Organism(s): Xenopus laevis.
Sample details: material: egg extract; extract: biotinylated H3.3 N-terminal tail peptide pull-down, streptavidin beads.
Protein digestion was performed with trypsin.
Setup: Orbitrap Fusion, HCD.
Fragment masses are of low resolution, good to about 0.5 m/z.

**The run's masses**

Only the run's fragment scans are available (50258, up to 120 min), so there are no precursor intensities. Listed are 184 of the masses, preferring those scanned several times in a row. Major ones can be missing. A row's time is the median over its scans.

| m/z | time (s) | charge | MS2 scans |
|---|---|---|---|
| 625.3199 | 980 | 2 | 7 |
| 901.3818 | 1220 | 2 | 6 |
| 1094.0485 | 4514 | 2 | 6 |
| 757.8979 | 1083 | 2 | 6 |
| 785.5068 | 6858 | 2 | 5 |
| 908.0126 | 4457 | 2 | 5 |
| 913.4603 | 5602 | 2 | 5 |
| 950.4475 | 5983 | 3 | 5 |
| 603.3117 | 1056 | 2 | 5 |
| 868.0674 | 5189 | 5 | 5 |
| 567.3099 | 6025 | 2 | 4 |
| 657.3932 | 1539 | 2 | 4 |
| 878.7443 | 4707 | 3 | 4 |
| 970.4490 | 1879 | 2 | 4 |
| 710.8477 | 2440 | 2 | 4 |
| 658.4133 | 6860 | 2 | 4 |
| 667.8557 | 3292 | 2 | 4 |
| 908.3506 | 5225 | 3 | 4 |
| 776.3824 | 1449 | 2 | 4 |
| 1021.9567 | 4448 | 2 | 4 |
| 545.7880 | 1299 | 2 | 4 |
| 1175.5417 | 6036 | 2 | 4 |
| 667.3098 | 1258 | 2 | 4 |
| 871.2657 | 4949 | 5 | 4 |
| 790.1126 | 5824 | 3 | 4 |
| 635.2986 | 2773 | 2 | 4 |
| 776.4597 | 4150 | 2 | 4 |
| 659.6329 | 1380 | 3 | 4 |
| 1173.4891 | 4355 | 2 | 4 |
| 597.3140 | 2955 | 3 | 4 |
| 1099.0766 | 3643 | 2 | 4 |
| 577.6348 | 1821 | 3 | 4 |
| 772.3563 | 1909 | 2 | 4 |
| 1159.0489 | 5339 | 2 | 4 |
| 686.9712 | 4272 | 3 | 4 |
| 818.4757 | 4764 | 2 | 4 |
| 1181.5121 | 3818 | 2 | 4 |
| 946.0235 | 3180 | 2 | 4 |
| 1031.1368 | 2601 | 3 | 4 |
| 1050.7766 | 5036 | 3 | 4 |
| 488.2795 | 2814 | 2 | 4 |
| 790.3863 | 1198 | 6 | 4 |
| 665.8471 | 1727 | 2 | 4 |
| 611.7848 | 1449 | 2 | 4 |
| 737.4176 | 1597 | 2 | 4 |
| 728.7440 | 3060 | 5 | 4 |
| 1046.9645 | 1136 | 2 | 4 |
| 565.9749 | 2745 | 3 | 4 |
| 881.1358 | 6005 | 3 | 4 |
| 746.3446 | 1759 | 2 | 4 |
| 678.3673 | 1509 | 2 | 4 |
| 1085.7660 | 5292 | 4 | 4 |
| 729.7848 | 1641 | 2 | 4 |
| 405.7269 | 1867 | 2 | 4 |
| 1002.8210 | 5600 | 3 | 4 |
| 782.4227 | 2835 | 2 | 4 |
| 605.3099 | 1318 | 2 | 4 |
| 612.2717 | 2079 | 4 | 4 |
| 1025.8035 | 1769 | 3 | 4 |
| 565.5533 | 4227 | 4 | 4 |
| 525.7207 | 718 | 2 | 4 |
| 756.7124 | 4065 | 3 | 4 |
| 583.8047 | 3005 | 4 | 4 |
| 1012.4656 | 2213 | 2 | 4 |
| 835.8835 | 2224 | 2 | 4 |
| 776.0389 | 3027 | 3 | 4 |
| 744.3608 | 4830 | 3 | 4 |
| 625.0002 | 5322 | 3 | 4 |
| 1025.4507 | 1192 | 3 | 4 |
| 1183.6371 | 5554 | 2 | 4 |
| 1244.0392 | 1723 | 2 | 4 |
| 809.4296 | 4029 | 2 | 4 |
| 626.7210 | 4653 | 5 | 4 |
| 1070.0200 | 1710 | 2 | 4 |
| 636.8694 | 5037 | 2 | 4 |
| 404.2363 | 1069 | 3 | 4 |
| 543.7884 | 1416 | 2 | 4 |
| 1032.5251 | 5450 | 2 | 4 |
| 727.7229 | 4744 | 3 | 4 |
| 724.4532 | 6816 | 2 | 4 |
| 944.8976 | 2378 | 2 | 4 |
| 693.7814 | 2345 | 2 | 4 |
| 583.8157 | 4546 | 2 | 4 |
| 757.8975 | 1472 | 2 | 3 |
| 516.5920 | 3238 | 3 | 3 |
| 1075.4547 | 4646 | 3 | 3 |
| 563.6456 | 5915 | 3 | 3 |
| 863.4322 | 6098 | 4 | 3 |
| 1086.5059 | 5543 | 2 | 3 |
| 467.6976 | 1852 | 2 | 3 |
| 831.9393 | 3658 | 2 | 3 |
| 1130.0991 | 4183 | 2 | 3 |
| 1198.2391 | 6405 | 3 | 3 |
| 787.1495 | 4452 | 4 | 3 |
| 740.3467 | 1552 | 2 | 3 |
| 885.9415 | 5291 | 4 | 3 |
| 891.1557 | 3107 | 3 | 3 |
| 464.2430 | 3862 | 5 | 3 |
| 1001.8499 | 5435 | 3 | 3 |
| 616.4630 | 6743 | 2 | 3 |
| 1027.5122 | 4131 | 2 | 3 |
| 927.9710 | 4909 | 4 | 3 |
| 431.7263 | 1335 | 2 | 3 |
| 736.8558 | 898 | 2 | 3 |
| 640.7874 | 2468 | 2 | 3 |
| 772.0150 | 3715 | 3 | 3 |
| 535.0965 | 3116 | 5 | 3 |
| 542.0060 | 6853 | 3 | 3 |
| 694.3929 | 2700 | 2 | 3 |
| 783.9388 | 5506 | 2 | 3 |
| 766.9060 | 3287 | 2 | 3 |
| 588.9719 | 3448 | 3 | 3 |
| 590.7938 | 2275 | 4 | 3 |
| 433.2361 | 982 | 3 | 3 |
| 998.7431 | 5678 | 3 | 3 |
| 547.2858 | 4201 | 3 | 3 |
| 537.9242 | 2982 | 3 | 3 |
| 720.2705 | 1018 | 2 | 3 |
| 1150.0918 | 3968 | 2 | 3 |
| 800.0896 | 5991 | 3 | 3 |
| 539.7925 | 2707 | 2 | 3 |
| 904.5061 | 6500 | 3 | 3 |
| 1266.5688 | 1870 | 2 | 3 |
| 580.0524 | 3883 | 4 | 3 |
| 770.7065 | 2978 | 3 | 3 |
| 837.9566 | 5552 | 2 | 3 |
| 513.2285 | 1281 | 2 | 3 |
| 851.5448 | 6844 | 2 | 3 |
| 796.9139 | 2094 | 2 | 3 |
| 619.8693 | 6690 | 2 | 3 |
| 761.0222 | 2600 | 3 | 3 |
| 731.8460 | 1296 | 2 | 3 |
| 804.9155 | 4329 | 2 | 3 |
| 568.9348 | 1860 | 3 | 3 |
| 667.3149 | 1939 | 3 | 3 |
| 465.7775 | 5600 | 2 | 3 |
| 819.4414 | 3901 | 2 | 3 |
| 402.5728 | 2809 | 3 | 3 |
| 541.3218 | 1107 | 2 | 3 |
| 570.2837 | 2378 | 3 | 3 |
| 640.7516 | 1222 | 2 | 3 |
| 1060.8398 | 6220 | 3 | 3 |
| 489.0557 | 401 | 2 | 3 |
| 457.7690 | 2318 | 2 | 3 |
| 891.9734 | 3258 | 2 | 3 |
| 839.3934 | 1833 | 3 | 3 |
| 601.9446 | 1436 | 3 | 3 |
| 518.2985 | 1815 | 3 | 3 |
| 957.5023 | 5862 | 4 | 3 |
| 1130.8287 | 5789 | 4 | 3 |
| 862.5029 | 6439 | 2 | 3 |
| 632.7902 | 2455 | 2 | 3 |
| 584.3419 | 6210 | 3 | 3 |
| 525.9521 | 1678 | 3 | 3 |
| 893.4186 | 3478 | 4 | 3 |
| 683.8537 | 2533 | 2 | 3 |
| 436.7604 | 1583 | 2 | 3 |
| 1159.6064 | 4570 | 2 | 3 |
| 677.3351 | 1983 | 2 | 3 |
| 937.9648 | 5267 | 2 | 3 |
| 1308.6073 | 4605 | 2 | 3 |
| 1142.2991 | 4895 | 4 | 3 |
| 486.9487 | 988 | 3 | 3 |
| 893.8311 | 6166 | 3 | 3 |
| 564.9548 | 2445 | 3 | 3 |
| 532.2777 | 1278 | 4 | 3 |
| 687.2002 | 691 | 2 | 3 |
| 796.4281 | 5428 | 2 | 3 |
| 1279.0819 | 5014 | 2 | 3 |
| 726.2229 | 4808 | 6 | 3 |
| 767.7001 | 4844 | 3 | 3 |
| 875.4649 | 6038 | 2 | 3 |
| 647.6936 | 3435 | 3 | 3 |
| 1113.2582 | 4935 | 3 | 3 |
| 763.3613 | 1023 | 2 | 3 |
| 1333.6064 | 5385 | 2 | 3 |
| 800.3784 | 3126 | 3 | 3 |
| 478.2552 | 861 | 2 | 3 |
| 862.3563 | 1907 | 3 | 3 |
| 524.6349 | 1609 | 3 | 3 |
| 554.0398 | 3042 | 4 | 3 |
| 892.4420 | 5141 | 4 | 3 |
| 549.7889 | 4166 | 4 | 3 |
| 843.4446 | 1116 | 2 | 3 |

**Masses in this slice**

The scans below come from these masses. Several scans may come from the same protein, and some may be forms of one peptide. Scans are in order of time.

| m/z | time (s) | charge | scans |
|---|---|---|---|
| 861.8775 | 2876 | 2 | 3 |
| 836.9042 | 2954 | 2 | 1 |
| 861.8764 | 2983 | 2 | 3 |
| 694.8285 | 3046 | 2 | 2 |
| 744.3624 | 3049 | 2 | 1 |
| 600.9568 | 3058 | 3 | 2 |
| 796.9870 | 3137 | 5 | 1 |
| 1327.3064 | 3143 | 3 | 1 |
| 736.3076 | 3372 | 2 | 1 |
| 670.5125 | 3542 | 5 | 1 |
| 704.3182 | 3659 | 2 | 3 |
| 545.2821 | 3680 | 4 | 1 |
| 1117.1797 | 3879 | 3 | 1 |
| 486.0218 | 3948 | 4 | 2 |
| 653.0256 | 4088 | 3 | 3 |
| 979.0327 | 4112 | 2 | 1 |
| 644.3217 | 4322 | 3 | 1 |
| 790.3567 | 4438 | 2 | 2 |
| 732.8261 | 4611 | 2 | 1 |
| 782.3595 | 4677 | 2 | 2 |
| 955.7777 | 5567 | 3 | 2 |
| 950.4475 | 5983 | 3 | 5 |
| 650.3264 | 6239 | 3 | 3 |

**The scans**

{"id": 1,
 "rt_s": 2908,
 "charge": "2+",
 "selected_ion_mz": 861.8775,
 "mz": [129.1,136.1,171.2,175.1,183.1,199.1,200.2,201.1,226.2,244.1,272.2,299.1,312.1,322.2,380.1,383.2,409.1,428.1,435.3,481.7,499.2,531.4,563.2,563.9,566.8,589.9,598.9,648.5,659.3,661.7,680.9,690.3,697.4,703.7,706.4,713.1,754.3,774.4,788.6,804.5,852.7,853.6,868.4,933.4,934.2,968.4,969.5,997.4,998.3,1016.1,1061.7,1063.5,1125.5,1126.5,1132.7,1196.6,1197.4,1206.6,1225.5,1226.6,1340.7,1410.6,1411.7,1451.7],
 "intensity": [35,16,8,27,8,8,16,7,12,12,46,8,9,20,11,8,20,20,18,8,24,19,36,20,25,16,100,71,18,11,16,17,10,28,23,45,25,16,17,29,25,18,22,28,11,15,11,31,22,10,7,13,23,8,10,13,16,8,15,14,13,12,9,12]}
Assignments: 175.1 y1 +R, 322.2 y2 +F, 435.3 y3 +I, 697.4 y5 +M(ox)D, 754.3 y6 +G, 868.4 y7 +N, 997.4 y8 +E, 1125.5 y9 +K, 563.2 y9++, 1196.6 y10 +A, 598.9 y10++, 648.5 y11++ +V, 713.1 y12++ +E, 788.6 y13++ +C(triox), 299.1 b2 +FC(triox), 428.1 b3 +E, 589.9 y10-H2O++, 499.2 a4 or y8++, 852.7 precursor-H2O++, 998.3 y8 isotope, 1126.5 y9 isotope
Top candidate: FC(triox)EVAKENGM(ox)DIFR
Estimated probability: 90%

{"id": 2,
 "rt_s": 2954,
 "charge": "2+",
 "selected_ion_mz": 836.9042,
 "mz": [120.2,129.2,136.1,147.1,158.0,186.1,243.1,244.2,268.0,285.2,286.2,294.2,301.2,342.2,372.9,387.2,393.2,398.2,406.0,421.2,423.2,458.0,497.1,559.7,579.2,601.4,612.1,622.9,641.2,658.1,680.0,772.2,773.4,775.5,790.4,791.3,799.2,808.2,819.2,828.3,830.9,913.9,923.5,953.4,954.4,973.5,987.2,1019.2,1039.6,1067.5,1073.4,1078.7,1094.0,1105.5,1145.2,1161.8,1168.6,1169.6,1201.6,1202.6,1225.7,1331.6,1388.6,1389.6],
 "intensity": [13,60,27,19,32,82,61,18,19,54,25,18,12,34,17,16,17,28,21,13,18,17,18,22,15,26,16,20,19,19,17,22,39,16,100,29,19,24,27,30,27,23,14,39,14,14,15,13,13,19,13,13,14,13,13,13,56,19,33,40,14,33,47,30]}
Assignments: 147.1 y1 +K, 294.2 y2 +F, 393.2 y3 +V, 790.4 y7, 953.4 y8 +Y, 1067.5 y9 +N, 1168.6 y10 +T, 1331.6 y11 +Y, 1388.6 y12 +G, 186.1 b2 +NA, 285.2 b3 +V, 342.2 b4 +G, 129.2 y1-H2O, 773.4 y7-NH3, 268.0 b3-NH3, 158.0 a2, 828.3 precursor-H2O++, 136.1 Y immonium, 791.3 y7 isotope, 954.4 y8 isotope, 1169.6 y10 isotope, 1389.6 y12 isotope
Top candidate: NAVGYTNYPDNAVFK
Estimated probability: 99%

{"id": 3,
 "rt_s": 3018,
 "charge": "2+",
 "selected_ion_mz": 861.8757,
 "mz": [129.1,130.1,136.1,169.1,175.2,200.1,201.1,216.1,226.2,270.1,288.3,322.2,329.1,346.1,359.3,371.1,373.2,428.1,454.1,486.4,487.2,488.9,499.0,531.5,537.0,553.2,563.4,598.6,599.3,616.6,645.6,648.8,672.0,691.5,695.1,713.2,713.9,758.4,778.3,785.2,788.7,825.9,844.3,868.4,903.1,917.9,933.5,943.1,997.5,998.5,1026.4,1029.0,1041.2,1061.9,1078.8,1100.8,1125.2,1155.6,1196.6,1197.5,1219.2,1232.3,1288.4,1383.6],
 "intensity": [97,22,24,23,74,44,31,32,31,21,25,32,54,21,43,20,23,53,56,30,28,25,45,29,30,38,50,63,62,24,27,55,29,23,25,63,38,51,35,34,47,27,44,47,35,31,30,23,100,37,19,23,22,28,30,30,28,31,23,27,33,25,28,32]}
The same precursor as scan 1, but 2 min later. Recurring here: scan 1's y1, y2, y7, y8, y9++, y10, y11++ and y12++.
Assignments: 175.2 y1 +R, 322.2 y2 +F, 868.4 y7, 997.5 y8 +E, 563.4 y9++ +K, 1196.6 y10 +A, 648.8 y11++ +V, 713.2 y12++ +E, 428.1 b3 +FC(triox)E, 1026.4 b9, 1288.4 b11 +M(ox)D, 998.5 y8 isotope
Top candidate: FC(triox)EVAKENGM(ox)DIFR
Estimated probability: 90%

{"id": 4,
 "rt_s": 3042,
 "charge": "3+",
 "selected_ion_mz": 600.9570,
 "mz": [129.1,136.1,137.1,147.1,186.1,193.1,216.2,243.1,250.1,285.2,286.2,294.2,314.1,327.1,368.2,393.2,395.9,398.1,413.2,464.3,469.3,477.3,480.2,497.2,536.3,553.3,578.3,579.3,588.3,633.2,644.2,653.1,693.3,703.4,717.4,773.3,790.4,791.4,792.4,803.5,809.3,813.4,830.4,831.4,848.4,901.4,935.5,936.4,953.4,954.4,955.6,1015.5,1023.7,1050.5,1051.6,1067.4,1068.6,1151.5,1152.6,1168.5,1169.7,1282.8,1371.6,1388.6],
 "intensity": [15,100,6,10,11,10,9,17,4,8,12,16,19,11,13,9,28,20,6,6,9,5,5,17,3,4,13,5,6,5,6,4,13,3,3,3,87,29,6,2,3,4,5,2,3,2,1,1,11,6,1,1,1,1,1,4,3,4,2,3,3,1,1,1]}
Against scan 2, the neutral mass is about 128.06 Da heavier. Shared peaks include scan 2's y1, y2, y3, y7, y8, y9, y10 and y12. Moved by the same mass: scan 2's b2 to 314.1 (b4 here), b3 to 413.2 (b5 here).
Assignments: 147.1 y1 +K, 294.2 y2 +F, 393.2 y3 +V, 464.3 y4 +A, 578.3 y5 +N, 693.3 y6 +D, 790.4 y7 +P, 395.9 y7++, 953.4 y8 +Y, 477.3 y8++, 1067.4 y9 +N, 1168.5 y10 +T, 1388.6 y12 +GY, 129.1 b2 +GA, 243.1 b3 +N, 314.1 b4 +A, 413.2 b5 +V, 633.2 b7 +GY, 368.2 b8++ +T, 848.4 b9 +N, 773.3 y7-NH3, 1151.5 y10-NH3, 830.4 b9-H2O, 497.2 b10-H2O++, 286.2 a4, 136.1 Y immonium, 579.3 y5 isotope, 791.4 y7 isotope, 831.4 b9-H2O isotope, 954.4 y8 isotope, 1068.6 y9 isotope, 1152.6 y10-NH3 isotope, 1169.7 y10 isotope
Top candidate: GANAVGYTNYPDNAVFK
Estimated probability: 99%

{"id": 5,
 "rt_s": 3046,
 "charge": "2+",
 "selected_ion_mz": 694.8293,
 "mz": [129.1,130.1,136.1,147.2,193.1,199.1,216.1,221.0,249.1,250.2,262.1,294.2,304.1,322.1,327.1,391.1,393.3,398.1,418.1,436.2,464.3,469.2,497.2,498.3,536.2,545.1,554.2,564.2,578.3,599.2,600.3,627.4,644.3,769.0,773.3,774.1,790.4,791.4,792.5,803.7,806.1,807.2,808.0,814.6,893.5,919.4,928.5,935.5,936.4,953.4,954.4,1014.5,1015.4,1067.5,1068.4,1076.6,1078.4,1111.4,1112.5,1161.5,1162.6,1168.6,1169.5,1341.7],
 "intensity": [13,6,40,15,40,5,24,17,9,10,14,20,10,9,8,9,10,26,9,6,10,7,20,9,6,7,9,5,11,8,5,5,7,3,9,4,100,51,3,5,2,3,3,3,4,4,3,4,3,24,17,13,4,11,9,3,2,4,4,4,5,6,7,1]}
Relative to scan 2, the neutral mass is about 284.15 Da lighter. Recurring here: that scan's y1, y3, y7, y8, y9 and y10.
Assignments: 147.2 y1 +K, 393.3 y3 +VF, 464.3 y4 +A, 578.3 y5 +N, 790.4 y7 +PD, 953.4 y8 +Y, 1067.5 y9 +N, 1168.6 y10 +T, 221.0 b2 +GY, 322.1 b3 +T, 436.2 b4 +N, 599.2 b5 +Y, 129.1 y1-H2O, 773.3 y7-NH3, 935.5 y8-H2O, 304.1 b3-H2O, 418.1 b4-H2O, 1078.4 b10-NH3, 193.1 a2, 294.2 y2 or a3, 136.1 Y immonium, 774.1 y7-NH3 isotope, 791.4 y7 isotope, 954.4 y8 isotope, 1068.4 y9 isotope
Top candidate: GYTNYPDNAVFK
Estimated probability: 99%

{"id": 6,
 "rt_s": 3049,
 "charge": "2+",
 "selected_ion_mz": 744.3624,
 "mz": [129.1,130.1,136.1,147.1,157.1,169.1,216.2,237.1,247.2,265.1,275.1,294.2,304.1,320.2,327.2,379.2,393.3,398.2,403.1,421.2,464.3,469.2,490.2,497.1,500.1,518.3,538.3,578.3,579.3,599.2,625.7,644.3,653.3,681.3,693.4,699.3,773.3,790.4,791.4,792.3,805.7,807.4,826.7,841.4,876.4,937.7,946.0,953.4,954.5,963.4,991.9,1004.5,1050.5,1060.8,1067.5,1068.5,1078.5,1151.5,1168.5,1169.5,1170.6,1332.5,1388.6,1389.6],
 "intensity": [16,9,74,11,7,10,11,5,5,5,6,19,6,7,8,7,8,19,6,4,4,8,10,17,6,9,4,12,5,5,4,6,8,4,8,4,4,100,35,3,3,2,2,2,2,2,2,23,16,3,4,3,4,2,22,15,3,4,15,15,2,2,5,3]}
Compared with scan 5, the neutral mass is about 99.07 Da heavier. Shared peaks include scan 5's y1, y3, y4, y5, y7, y8, y9 and y10. Moved by the same mass: that scan's b2 to 320.2 (b3 here), b3 to 421.2 (b4 here).
Assignments: 147.1 y1 +K, 294.2 y2 +F, 393.3 y3 +V, 464.3 y4 +A, 578.3 y5 +N, 693.4 y6 +D, 790.4 y7 +P, 953.4 y8 +Y, 1067.5 y9 +N, 1168.5 y10 +T, 1388.6 y12 +GY, 157.1 b2 +VG, 320.2 b3 +Y, 421.2 b4 +T, 773.3 y7-NH3, 1050.5 y9-NH3, 1151.5 y10-NH3, 403.1 b4-H2O, 518.3 b5-NH3, 681.3 b6-NH3, 1078.5 b10-NH3, 129.1 a2 or y1-H2O, 136.1 Y immonium, 579.3 y5 isotope, 791.4 y7 isotope, 954.5 y8 isotope, 1068.5 y9 isotope, 1389.6 y12 isotope
Top candidate: VGYTNYPDNAVFK
Estimated probability: 99%

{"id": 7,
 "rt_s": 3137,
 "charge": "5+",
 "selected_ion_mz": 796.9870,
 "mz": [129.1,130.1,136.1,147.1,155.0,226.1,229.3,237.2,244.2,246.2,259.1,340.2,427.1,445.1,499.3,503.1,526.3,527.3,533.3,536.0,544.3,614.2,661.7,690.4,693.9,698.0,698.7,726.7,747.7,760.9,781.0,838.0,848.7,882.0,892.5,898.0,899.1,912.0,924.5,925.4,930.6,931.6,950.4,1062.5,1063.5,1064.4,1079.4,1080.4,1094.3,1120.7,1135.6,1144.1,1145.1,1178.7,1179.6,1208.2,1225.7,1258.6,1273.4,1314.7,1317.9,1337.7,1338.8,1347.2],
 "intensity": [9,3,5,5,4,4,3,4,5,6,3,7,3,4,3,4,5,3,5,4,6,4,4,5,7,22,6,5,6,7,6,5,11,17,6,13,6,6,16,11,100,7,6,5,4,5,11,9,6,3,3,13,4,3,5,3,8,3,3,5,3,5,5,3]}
Assignments: 147.1 y1 +K, 246.2 y2 +V, 1120.7 y10, 838.0 y15++, 1144.1 y20++, 1225.7 y21++ +Y, 930.6 y25+++, 259.1 b3 +SGN, 445.1 b5 +AD, 544.3 b6 +V, 950.4 b9 +YEN, 1079.4 b10 +E, 882.0 b24+++, 129.1 y1-H2O, 924.5 y25-H2O+++, 427.1 b5-H2O, 526.3 b6-H2O, 136.1 Y immonium
Top candidate: SGNADVYENEIPGGQYTNLHFQAHSMGLGN(deam)KFKEVK
Estimated probability: 55%
Competing matches: SGNADVYENEIPGGQYTNLHFQAHSMGLGNKFKEVK picked at isotope +1 - 15%; SGNADVYENEIPGGQYTNLHFQ(deam)AHSMGLGNKFKEVK - 10%

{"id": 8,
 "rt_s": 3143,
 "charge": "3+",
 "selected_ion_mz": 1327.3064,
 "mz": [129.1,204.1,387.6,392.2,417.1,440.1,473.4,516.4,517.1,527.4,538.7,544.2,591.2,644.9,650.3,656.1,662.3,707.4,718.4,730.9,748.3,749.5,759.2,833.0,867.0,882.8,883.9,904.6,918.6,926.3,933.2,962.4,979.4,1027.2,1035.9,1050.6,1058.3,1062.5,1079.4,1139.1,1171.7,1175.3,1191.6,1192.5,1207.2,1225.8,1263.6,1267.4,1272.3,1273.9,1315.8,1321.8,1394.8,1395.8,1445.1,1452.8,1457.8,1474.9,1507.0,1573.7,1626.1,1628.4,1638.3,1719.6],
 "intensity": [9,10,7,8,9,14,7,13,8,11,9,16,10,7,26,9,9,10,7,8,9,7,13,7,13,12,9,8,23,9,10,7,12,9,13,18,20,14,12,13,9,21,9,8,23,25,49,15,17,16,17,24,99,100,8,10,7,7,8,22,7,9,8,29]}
Assignments: 650.3 y5, 1062.5 y9, 1474.9 y13, 979.4 y17++, 1035.9 y18++ +L, 1394.8 y25++, 544.2 b6, 707.4 b7 +Y, 1079.4 b10 +ENE, 129.1 y1-H2O, 1457.8 y13-NH3, 1027.2 y18-H2O++, 1628.4 y29-H2O++, 933.2 b9-NH3, 1175.3 b11-NH3, 417.1 a5
Top candidate: SGNADVYENEIPGGQYTNLHFQAHSMGLGNKFKEVK
Estimated probability: 90%

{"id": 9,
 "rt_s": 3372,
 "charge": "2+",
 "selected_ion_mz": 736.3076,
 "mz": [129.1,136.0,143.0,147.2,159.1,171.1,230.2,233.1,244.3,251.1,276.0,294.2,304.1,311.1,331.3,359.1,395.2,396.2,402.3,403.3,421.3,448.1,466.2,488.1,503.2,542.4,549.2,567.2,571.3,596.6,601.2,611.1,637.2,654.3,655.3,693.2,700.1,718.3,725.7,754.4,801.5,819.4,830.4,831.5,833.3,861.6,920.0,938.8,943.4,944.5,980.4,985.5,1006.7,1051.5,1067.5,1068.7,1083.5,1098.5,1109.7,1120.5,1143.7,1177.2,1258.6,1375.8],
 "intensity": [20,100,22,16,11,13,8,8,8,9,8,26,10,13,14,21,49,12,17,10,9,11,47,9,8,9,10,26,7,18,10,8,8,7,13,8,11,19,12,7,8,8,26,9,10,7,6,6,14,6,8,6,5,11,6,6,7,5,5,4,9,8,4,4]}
Assignments: 147.2 y1 +K, 294.2 y2 +M(ox), 395.2 y3 +T, 466.2 y4 +A, 567.2 y5 +T, 718.3 y6 +C(triox), 833.3 y7 +D, 980.4 y8 +F, 1051.5 y9 +A, 171.1 b2 +GL, 421.3 b4 +YS, 754.4 b7 +AFD, 129.1 y1-H2O, 276.0 y2-H2O, 448.1 y4-H2O, 549.2 y5-H2O, 1120.5 y10-H2O, 143.0 a2, 136.0 Y immonium, 396.2 y3 isotope
Top candidate: GLYSAFDC(triox)TATM(ox)K
Estimated probability: 90%

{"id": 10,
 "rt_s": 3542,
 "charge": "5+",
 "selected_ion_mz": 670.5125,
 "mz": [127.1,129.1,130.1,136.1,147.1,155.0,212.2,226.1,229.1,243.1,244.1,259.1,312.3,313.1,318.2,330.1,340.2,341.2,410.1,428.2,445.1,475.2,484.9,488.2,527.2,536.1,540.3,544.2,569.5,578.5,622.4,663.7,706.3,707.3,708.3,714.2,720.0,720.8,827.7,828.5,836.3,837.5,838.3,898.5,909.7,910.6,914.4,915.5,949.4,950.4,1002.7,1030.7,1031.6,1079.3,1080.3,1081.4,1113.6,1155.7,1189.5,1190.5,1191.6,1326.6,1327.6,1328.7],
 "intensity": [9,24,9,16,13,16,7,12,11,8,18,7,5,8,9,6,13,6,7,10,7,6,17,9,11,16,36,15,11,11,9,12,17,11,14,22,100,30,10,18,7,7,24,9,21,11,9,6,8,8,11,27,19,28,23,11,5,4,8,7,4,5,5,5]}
Assignments: 147.1 y1 +K, 318.2 y3 +GN, 488.2 y5 +GL, 706.3 y7 +SM, 914.4 y9 +AH, 1189.5 y11 +FQ, 1326.6 y12 +H, 827.7 y15++ +TNL, 909.7 y16++ +Y, 1030.7 y19++ +GGQ, 720.0 y20+++ +P, 259.1 b3 +SGN, 330.1 b4 +A, 445.1 b5 +D, 544.2 b6 +V, 836.3 b8 +YE, 1079.3 b10 +NE, 540.3 b10++, 898.5 b17++, 129.1 y1-H2O, 243.1 y2-H2O, 244.1 y2-NH3, 127.1 b2-H2O, 312.3 b4-H2O, 313.1 b4-NH3, 428.2 b5-NH3, 527.2 b6-NH3, 1328.7 b13-H2O, 136.1 Y immonium, 915.5 y9 isotope, 1080.3 b10 isotope, 1190.5 y11 isotope, 1327.6 y12 isotope
Top candidate: SGNADVYENEIPGGQYTNLHFQAHSMGLGNK
Estimated probability: 99%

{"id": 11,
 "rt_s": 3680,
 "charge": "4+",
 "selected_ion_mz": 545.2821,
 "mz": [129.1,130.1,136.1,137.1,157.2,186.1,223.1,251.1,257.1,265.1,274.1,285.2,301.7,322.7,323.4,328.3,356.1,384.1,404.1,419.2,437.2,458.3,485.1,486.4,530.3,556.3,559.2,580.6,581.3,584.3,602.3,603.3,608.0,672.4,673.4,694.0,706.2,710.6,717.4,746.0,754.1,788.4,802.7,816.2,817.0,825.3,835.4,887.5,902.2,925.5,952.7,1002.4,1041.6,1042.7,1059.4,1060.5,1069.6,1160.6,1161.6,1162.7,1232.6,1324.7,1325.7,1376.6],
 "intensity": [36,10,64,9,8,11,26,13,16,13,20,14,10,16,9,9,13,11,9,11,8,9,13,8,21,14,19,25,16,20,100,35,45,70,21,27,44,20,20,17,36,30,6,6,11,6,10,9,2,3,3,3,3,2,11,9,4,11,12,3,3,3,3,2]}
Assignments: 602.3 y5, 301.7 y5++, 717.4 y6 +D, 788.4 y7 +A, 887.5 y8 +V, 1002.4 y9 +D, 1059.4 y10 +G, 530.3 y10++, 1160.6 y11 +T, 581.3 y11++, 706.2 y13++ +SY, 129.1 b2 +AG, 186.1 b3 +G, 285.2 b4 +V, 384.1 b5 +V, 584.3 b7 +EA, 328.3 b8++ +A, 1041.6 y10-H2O, 257.1 b6++ or a4, 556.3 a7 or y16+++, 136.1 Y immonium, 603.3 y5 isotope, 1042.7 y10-H2O isotope, 1060.5 y10 isotope
Top candidate: AGGVVEAAISYTGDVADPTRTK
Estimated probability: 99%

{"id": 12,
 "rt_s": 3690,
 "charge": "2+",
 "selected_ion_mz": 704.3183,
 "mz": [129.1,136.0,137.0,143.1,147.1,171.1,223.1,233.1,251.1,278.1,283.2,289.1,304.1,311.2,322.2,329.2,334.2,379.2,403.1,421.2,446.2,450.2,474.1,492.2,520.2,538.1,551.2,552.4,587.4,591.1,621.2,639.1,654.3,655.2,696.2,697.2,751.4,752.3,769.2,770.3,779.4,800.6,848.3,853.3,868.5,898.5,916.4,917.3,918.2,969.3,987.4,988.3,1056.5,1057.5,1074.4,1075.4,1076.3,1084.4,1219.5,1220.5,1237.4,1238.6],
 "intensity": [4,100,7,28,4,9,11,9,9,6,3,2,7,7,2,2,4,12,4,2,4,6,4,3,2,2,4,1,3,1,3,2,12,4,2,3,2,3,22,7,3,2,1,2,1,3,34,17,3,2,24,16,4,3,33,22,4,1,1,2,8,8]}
Relative to scan 9, this peptide measures about 63.98 Da lighter. Recurring here: that scan's b2, b4 and y1. Shifted by that mass: scan 9's y6 to 654.3, y7 to 769.2, y8 to 916.4, y9 to 987.4.
Assignments: 147.1 y1 +K, 278.1 y2 +M, 379.2 y3 +T, 450.2 y4 +A, 551.2 y5 +T, 654.3 y6 +C, 769.2 y7 +D, 916.4 y8 +F, 987.4 y9 +A, 1074.4 y10 +S, 1237.4 y11 +Y, 171.1 b2 +GL, 334.2 b3 +Y, 421.2 b4 +S, 492.2 b5 +A, 129.1 y1-H2O, 751.4 y7-H2O, 752.3 y7-NH3, 969.3 y9-H2O, 1056.5 y10-H2O, 1219.5 y11-H2O, 1220.5 y11-NH3, 403.1 b4-H2O, 474.1 b5-H2O, 621.2 b6-H2O, 143.1 a2, 136.0 Y immonium, 552.4 y5 isotope, 655.2 y6 isotope, 770.3 y7 isotope, 917.3 y8 isotope, 988.3 y9 isotope, 1075.4 y10 isotope
Top candidate: GLYSAFDCTATMK
Estimated probability: 99%

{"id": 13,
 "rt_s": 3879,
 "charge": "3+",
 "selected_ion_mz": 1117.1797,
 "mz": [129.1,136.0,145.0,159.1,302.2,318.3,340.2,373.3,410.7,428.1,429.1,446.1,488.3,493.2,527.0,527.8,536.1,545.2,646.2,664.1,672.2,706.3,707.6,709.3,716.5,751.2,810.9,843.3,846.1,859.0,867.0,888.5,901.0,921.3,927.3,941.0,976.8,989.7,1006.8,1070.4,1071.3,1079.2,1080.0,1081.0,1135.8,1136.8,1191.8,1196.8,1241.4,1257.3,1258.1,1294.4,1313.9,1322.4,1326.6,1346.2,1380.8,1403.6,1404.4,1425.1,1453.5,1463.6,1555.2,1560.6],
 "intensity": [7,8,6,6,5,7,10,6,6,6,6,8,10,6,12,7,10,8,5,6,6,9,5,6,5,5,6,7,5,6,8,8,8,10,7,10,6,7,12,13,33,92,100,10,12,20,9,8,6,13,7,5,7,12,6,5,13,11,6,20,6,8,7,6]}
Against scan 10, this peptide measures about 0.99 Da heavier. Recurring here: scan 10's y3, y5, y7 and y12.
Assignments: 318.3 y3 +GNK, 488.3 y5 +GL, 706.3 y7 +SM, 843.3 y8 +H, 1326.6 y12, 664.1 y12++, 1079.2 y20++, 1135.8 y21++ +I, 1257.3 y23++ +NE, 1403.6 y25++ +YE, 145.0 b2 +SG, 446.1 b5 +N(deam)AD, 545.2 b6 +V, 1080.0 b10, 129.1 y1-H2O, 428.1 b5-H2O, 527.0 b6-H2O, 1070.4 y20-H2O++ or y20-NH3++, 136.0 Y immonium
Top candidate: SGN(deam)ADVYENEIPGGQYTNLHFQAHSMGLGNK
Estimated probability: 85%

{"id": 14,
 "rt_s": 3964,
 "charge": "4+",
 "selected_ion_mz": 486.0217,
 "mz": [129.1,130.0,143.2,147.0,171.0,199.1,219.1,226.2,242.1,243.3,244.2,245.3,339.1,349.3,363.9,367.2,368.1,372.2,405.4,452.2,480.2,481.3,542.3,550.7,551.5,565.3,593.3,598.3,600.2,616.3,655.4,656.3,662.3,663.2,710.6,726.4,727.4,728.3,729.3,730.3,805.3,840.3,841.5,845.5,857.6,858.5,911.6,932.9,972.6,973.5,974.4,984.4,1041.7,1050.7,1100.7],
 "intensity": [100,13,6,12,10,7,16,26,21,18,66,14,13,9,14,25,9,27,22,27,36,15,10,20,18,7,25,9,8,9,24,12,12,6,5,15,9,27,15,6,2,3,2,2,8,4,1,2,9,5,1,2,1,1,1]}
Assignments: 147.0 y1 +K, 244.2 y2 +P, 372.2 y3 +K, 598.3 y5 +LL, 655.4 y6 +G, 726.4 y7 +A, 363.9 y7++, 857.6 y8 +M, 972.6 y9 +D, 1100.7 y10 +K, 550.7 y10++, 405.4 y11+++ +I, 129.1 b2 +AG, 367.2 b4 +TH, 480.2 b5 +I, 593.3 b6 +L, 728.3 b7 +C(diox), 226.2 y2-H2O, 339.1 a4, 452.2 a5, 481.3 b5 isotope, 656.3 y6 isotope, 727.4 y7 isotope, 729.3 b7 isotope, 858.5 y8 isotope, 973.5 y9 isotope
Top candidate: AGTHILC(diox)IKDMAGLLKPK
Estimated probability: 90%

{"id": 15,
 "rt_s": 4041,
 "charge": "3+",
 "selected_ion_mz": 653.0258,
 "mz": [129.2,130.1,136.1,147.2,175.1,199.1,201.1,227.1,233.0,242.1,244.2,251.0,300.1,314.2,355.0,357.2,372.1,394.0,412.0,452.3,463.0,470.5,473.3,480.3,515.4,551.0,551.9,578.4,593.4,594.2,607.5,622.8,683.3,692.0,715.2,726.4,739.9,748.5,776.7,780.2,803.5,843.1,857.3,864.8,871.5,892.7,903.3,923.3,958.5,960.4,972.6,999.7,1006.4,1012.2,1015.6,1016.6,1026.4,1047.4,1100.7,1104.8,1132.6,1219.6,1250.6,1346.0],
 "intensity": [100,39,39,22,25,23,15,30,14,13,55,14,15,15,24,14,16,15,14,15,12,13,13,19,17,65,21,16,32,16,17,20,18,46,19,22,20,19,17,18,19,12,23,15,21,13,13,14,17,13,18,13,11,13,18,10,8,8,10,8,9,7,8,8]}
Compared with scan 14, this peptide measures about 16.00 Da heavier. Recurring here: that scan's b5, b6, y1, y2 and y9.
Assignments: 147.2 y1 +K, 244.2 y2 +P, 972.6 y9, 683.3 y12++ +C(triox)IK, 739.9 y13++ +L, 864.8 y15++ +HI, 480.3 b5, 593.4 b6 +L, 227.1 y2-NH3, 452.3 a5, 129.2 b2 or y1-H2O, 551.0 y10++ or b10++, 607.5 y11++ or b11-H2O++, 726.4 y7 or b7-H2O, 857.3 b16++ or b8, 1100.7 y10 or b10, 594.2 b6 isotope
Top candidate: AGTHILC(triox)IKDMAGLLKPK
Estimated probability: 90%

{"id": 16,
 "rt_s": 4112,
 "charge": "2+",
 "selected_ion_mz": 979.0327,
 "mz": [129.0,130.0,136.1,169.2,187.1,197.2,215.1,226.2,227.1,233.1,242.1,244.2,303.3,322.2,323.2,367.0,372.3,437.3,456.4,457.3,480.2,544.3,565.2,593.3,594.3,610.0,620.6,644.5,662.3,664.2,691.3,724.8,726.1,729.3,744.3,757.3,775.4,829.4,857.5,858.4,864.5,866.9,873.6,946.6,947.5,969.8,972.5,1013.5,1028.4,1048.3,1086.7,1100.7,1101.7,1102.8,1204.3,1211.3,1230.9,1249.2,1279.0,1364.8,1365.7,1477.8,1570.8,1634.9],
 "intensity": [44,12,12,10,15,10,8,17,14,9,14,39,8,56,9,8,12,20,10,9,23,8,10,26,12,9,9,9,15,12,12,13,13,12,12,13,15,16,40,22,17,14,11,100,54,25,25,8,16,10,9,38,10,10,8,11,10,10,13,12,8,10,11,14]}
Same neutral mass as scan 15, in a different charge state. The peaks in common include that scan's b5, b6, y2, y9 and y15++.
Assignments: 244.2 y2 +PK, 372.3 y3 +K, 857.5 y8, 972.5 y9 +D, 1100.7 y10 +K, 1364.8 y12 +C(triox)I, 1477.8 y13 +L, 864.5 y15++ +HI, 129.0 b2 +AG, 367.0 b4 +TH, 480.2 b5 +I, 593.3 b6 +L, 744.3 b7 +C(triox), 226.2 y2-H2O, 565.2 a6, 829.4 a8, 969.8 precursor-H2O++, 594.3 b6 isotope, 858.4 y8 isotope, 1101.7 y10 isotope, 1365.7 y12 isotope
Top candidate: AGTHILC(triox)IKDMAGLLKPK
Estimated probability: 90%

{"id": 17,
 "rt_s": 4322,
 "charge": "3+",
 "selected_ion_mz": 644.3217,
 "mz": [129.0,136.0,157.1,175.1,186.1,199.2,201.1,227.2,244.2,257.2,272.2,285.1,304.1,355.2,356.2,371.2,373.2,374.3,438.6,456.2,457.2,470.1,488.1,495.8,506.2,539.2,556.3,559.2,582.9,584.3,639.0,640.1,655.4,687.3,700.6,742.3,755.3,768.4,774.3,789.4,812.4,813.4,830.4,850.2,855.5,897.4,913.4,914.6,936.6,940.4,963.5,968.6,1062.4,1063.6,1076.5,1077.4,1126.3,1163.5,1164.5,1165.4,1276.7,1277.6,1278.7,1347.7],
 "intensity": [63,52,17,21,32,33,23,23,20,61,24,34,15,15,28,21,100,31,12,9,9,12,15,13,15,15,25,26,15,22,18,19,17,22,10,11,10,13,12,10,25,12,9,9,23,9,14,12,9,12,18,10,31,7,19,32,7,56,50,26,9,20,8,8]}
Assignments: 175.1 y1 +R, 373.2 y3 +PT, 488.1 y4 +D, 559.2 y5 +A, 830.4 y8 +GDV, 913.4 y9 +T(-h2o), 457.2 y9++, 1076.5 y10 +Y, 539.2 y10++, 1163.5 y11 +S, 1276.7 y12 +I, 639.0 y12++, 1347.7 y13 +A, 774.3 y15++ +EA, 129.0 b2 +AG, 186.1 b3 +G, 285.1 b4 +V, 584.3 b7 +VEA, 655.4 b8 +A, 768.4 b9 +I, 855.5 b10 +S, 687.3 b15++, 157.1 y1-H2O, 355.2 y3-H2O, 755.3 y7-H2O, 812.4 y8-H2O, 556.3 a7, 257.2 a4 or b6++, 356.2 a5 or y3-NH3, 136.0 Y immonium, 374.3 y3 isotope, 1164.5 y11 isotope
Top candidate: AGGVVEAAISYT(-h2o)GDVADPTR
Estimated probability: 45%
Competing matches: AGGVVEAAISYTGD(-h2o)VADPTR - 35%
Same sequence; the site is what is uncertain.

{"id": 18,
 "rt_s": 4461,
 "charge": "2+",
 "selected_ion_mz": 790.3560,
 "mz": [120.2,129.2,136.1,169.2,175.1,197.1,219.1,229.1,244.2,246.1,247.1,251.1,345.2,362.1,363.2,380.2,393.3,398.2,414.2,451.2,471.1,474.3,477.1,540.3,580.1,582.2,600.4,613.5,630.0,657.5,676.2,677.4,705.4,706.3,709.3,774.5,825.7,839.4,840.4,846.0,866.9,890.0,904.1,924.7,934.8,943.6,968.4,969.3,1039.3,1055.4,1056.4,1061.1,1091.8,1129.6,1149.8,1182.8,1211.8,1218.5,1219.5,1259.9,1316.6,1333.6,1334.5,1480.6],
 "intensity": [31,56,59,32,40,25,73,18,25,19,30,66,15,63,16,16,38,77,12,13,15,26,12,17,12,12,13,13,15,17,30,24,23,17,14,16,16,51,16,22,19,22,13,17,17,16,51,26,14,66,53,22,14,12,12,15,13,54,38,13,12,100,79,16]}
Assignments: 175.1 y1 +R, 246.1 y2 +A, 345.2 y3 +V, 474.3 y4 +E, 676.2 y5 +W(ox), 839.4 y6 +Y, 968.4 y7 +E, 1055.4 y8 +S, 1218.5 y9 +Y, 1333.6 y10 +D, 1480.6 y11 +F, 247.1 b2 +VF, 362.1 b3 +D, 219.1 a2, 229.1 b2-H2O or y2-NH3, 1316.6 b10-H2O or y10-NH3, 120.2 F immonium, 136.1 Y immonium, 363.2 b3 isotope, 840.4 y6 isotope, 969.3 y7 isotope, 1056.4 y8 isotope, 1219.5 y9 isotope
Top candidate: VFDYSEYW(ox)EVAR
Estimated probability: 90%

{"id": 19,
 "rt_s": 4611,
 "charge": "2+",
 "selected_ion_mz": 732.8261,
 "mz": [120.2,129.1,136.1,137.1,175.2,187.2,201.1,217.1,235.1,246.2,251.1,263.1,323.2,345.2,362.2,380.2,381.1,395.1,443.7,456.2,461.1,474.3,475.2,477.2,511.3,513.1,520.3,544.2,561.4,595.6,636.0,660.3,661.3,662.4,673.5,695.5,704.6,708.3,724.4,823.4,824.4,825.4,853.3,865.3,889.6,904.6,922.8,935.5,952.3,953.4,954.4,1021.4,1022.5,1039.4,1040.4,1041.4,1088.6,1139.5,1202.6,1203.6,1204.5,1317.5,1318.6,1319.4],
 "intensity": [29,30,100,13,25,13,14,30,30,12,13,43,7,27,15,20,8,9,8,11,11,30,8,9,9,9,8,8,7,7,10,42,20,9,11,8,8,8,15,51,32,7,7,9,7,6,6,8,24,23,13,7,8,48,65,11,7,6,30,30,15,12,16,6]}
Relative to scan 18, the neutral mass is about 115.06 Da lighter. Shared peaks include that scan's y1, y2, y3 and y4.
Assignments: 175.2 y1 +R, 246.2 y2 +A, 345.2 y3 +V, 474.3 y4 +E, 660.3 y5 +W, 823.4 y6 +Y, 952.3 y7 +E, 1039.4 y8 +S, 520.3 y8++, 1202.6 y9 +Y, 1317.5 y10 +D, 263.1 b2 +FD, 513.1 b4 +YS, 456.2 y4-H2O, 1021.4 y8-H2O, 1022.5 y8-NH3, 511.3 y8-H2O++, 235.1 a2, 136.1 Y immonium, 475.2 y4 isotope, 661.3 y5 isotope, 824.4 y6 isotope
Top candidate: FDYSEYWEVAR
Estimated probability: 99%

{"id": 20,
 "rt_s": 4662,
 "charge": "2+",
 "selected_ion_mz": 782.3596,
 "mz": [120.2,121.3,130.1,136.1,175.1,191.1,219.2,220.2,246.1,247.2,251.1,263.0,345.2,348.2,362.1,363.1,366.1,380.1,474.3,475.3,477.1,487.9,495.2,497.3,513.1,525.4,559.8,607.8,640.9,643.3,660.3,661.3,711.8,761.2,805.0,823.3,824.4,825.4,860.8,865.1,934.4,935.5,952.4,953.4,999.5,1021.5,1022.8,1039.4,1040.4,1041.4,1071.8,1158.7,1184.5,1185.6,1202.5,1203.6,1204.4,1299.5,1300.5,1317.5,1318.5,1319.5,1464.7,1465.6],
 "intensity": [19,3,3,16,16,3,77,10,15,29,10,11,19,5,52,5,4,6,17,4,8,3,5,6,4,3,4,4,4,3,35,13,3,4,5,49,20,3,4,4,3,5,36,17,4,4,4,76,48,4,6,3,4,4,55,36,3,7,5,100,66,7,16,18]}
Against scan 18, the neutral mass is about 15.99 Da lighter. The peaks in common include scan 18's b2, b3, y1, y2, y3 and y4. Shifted by that mass: scan 18's y5 to 660.3, y6 to 823.3, y7 to 952.4, y8 to 1039.4, y9 to 1202.5.
Assignments: 175.1 y1 +R, 246.1 y2 +A, 345.2 y3 +V, 474.3 y4 +E, 660.3 y5 +W, 823.3 y6 +Y, 952.4 y7 +E, 1039.4 y8 +S, 1202.5 y9 +Y, 1317.5 y10 +D, 1464.7 y11 +F, 247.2 b2 +VF, 362.1 b3 +D, 643.3 y5-NH3, 934.4 y7-H2O, 935.5 y7-NH3, 1021.5 y8-H2O, 1184.5 y9-H2O, 1299.5 y10-H2O, 219.2 a2, 497.3 a4, 120.2 F immonium, 136.1 Y immonium, 363.1 b3 isotope, 475.3 y4 isotope, 661.3 y5 isotope, 824.4 y6 isotope, 953.4 y7 isotope, 1040.4 y8 isotope, 1185.6 y9-H2O isotope, 1203.6 y9 isotope, 1465.6 y11 isotope
Top candidate: VFDYSEYWEVAR
Estimated probability: 99%

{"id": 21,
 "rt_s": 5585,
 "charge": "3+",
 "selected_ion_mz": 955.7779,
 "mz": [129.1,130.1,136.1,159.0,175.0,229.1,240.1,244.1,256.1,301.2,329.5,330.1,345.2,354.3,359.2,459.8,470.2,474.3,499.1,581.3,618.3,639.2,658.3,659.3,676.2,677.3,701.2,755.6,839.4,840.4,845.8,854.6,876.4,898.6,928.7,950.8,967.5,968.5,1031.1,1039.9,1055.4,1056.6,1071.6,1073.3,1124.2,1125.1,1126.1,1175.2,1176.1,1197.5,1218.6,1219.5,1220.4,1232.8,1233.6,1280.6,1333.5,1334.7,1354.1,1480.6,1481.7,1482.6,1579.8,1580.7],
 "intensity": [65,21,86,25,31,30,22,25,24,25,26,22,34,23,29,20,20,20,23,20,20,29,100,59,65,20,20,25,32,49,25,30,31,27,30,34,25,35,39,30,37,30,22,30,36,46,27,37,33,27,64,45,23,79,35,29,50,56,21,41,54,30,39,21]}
Against scan 18, the neutral mass is about 1285.61 Da heavier. Shared peaks include that scan's y4, y5, y6, y7, y8, y9, y10 and y11.
Assignments: 175.0 y1 +R, 345.2 y3 +VA, 474.3 y4 +E, 676.2 y5 +W(ox), 839.4 y6 +Y, 968.5 y7 +E, 1055.4 y8 +S, 1218.6 y9 +Y, 1333.5 y10 +D, 1480.6 y11 +F, 1579.8 y12 +V, 854.6 y13++ +K, 1039.9 y16++ +QLE, 1175.2 y19++ +TGI, 1232.8 y20++ +D, 1354.1 y22++ +DQ, 159.0 b2 +GT, 618.3 b6, 229.1 y2-NH3, 256.1 b3-H2O, 499.1 b5-H2O, 136.1 Y immonium, 677.3 y5 isotope, 1056.6 y8 isotope, 1219.5 y9 isotope, 1580.7 y12 isotope
Top candidate: GTDQDTGIQLEKVFDYSEYW(ox)EVAR
Estimated probability: 90%

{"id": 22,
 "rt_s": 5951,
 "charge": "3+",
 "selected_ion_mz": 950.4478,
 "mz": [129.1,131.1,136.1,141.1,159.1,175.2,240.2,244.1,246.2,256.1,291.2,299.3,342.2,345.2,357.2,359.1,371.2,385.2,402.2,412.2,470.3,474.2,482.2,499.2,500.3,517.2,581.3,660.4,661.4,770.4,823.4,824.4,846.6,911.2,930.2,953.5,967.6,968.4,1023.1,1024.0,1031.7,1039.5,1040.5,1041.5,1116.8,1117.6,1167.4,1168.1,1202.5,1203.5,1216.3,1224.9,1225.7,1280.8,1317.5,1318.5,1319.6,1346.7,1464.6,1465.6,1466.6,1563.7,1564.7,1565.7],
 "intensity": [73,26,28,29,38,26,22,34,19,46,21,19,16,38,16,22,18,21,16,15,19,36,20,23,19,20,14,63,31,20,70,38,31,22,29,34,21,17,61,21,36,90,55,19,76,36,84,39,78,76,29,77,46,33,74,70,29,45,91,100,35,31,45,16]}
Against scan 21, the neutral mass is about 15.99 Da lighter. Shared peaks include that scan's y1, y3 and y4. Shifted by that mass: that scan's y5 to 660.4, y6 to 823.4, y8 to 1039.5, y9 to 1202.5, y10 to 1317.5.
Assignments: 175.2 y1 +R, 246.2 y2 +A, 345.2 y3 +V, 474.2 y4 +E, 660.4 y5 +W, 823.4 y6 +Y, 412.2 y6++, 1039.5 y8 +SE, 1202.5 y9 +Y, 1317.5 y10 +D, 1464.6 y11 +F, 1563.7 y12 +V, 846.6 y13++ +K, 911.2 y14++ +E, 967.6 y15++ +L, 1031.7 y16++ +Q, 1116.8 y18++ +GI, 1167.4 y19++ +T, 1224.9 y20++ +D, 402.2 b4, 517.2 b5 +D, 141.1 b2-H2O, 256.1 b3-H2O, 385.2 b4-NH3, 499.2 b5-H2O, 770.4 b8-H2O, 131.1 a2, 136.1 Y immonium, 661.4 y5 isotope, 1040.5 y8 isotope, 1318.5 y10 isotope, 1465.6 y11 isotope
Top candidate: GTDQDTGIQLEKVFDYSEYWEVAR
Estimated probability: 99%

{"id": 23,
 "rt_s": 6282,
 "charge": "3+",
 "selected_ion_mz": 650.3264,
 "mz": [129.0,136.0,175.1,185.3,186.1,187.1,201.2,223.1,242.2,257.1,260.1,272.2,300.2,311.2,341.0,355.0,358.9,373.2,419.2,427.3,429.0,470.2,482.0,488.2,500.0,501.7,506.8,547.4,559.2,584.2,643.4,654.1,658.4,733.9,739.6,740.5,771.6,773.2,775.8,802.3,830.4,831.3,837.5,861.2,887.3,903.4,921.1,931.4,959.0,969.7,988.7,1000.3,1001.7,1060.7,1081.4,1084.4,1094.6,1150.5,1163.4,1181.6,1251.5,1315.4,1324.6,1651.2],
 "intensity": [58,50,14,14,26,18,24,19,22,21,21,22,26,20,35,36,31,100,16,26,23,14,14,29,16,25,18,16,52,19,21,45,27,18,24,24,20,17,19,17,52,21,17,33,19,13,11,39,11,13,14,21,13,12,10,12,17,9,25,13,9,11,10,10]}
Compared with scan 11, the neutral mass is about 229.14 Da lighter. Shared peaks include that scan's b2, b3 and b7. Shifted by that mass: that scan's y5 to 373.2 (y3 here), y6 to 488.2 (y4 here), y7 to 559.2 (y5 here), y8 to 658.4 (y6 here), y10 to 830.4 (y8 here).
Assignments: 175.1 y1 +R, 373.2 y3 +PT, 488.2 y4 +D, 559.2 y5 +A, 658.4 y6 +V, 830.4 y8 +GD, 931.4 y9 +T, 1094.6 y10 +Y, 1181.6 y11 +S, 129.0 b2 +AG, 186.1 b3 +G, 584.2 b7, 470.2 y4-H2O, 419.2 b10-H2O++, 257.1 a4 or b6++, 837.5 b18++ or b10-H2O, 136.0 Y immonium, 831.3 y8 isotope
Top candidate: AGGVVEAAISYTGDVADPTR
Estimated probability: 99%

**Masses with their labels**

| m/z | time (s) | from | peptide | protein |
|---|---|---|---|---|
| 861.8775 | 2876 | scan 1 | FC(triox)EVAKENGM(ox)DIFR | Pyruvate carboxylase (A0A1L8GCZ4) |
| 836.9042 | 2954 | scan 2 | NAVGYTNYPDNAVFK | Pyruvate carboxylase (A0A1L8GCZ4) |
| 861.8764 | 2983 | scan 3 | FC(triox)EVAKENGM(ox)DIFR | Pyruvate carboxylase (A0A1L8GCZ4) |
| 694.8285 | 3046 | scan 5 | GYTNYPDNAVFK | Pyruvate carboxylase (A0A1L8GCZ4) |
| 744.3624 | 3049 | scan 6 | VGYTNYPDNAVFK | Pyruvate carboxylase (A0A1L8GCZ4) |
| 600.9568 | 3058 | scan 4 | GANAVGYTNYPDNAVFK | Pyruvate carboxylase (A0A1L8GCZ4) |
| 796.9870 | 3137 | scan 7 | SGNADVYENEIPGGQYTNLHFQAHSMGLGN(deam)KFKEVK (uncertain) | Pyruvate carboxylase (A0A1L8GCZ4), if the peptide is right |
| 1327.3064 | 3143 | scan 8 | SGNADVYENEIPGGQYTNLHFQAHSMGLGNKFKEVK | Pyruvate carboxylase (A0A1L8GCZ4) |
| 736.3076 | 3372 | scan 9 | GLYSAFDC(triox)TATM(ox)K | Pyruvate carboxylase (A0A1L8GCZ4) |
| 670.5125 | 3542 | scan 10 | SGNADVYENEIPGGQYTNLHFQAHSMGLGNK | Pyruvate carboxylase (A0A1L8GCZ4) |
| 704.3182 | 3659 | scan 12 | GLYSAFDCTATMK | Pyruvate carboxylase (A0A1L8GCZ4) |
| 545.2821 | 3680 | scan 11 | AGGVVEAAISYTGDVADPTRTK | Pyruvate carboxylase (A0A1L8GCZ4) |
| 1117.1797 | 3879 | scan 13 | SGN(deam)ADVYENEIPGGQYTNLHFQAHSMGLGNK | Pyruvate carboxylase (A0A1L8GCZ4) |
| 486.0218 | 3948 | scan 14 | AGTHILC(diox)IKDMAGLLKPK | Pyruvate carboxylase (A0A1L8GCZ4) |
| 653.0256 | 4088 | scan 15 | AGTHILC(triox)IKDMAGLLKPK | Pyruvate carboxylase (A0A1L8GCZ4) |
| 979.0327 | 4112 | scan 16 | AGTHILC(triox)IKDMAGLLKPK | Pyruvate carboxylase (A0A1L8GCZ4) |
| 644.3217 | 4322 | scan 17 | AGGVVEAAISYT(-h2o)GDVADPTR (only a guess) | Pyruvate carboxylase (A0A1L8GCZ4), if the peptide is right |
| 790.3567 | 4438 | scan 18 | VFDYSEYW(ox)EVAR | Pyruvate carboxylase (A0A1L8GCZ4) |
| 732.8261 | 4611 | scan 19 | FDYSEYWEVAR | Pyruvate carboxylase (A0A1L8GCZ4) |
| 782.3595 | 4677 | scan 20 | VFDYSEYWEVAR | Pyruvate carboxylase (A0A1L8GCZ4) |
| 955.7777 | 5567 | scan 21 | GTDQDTGIQLEKVFDYSEYW(ox)EVAR | Pyruvate carboxylase (A0A1L8GCZ4) |
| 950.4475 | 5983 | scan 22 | GTDQDTGIQLEKVFDYSEYWEVAR | Pyruvate carboxylase (A0A1L8GCZ4) |
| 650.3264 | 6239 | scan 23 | AGGVVEAAISYTGDVADPTR | Pyruvate carboxylase (A0A1L8GCZ4) |

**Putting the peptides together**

- Scans 1, 2, 3, 4, 5, 6, 8, 9, 10, 11, 12, 13, 14, 15, 16, 18, 19, 20, 21, 22 and 23: 14 peptides of Pyruvate carboxylase (LOC108715122, A0A1L8GCZ4). These scans cover residues 645-675, 696-717, 733-750 and 819-891 of its 1177 residues. Scans 7 and 17 may belong here too.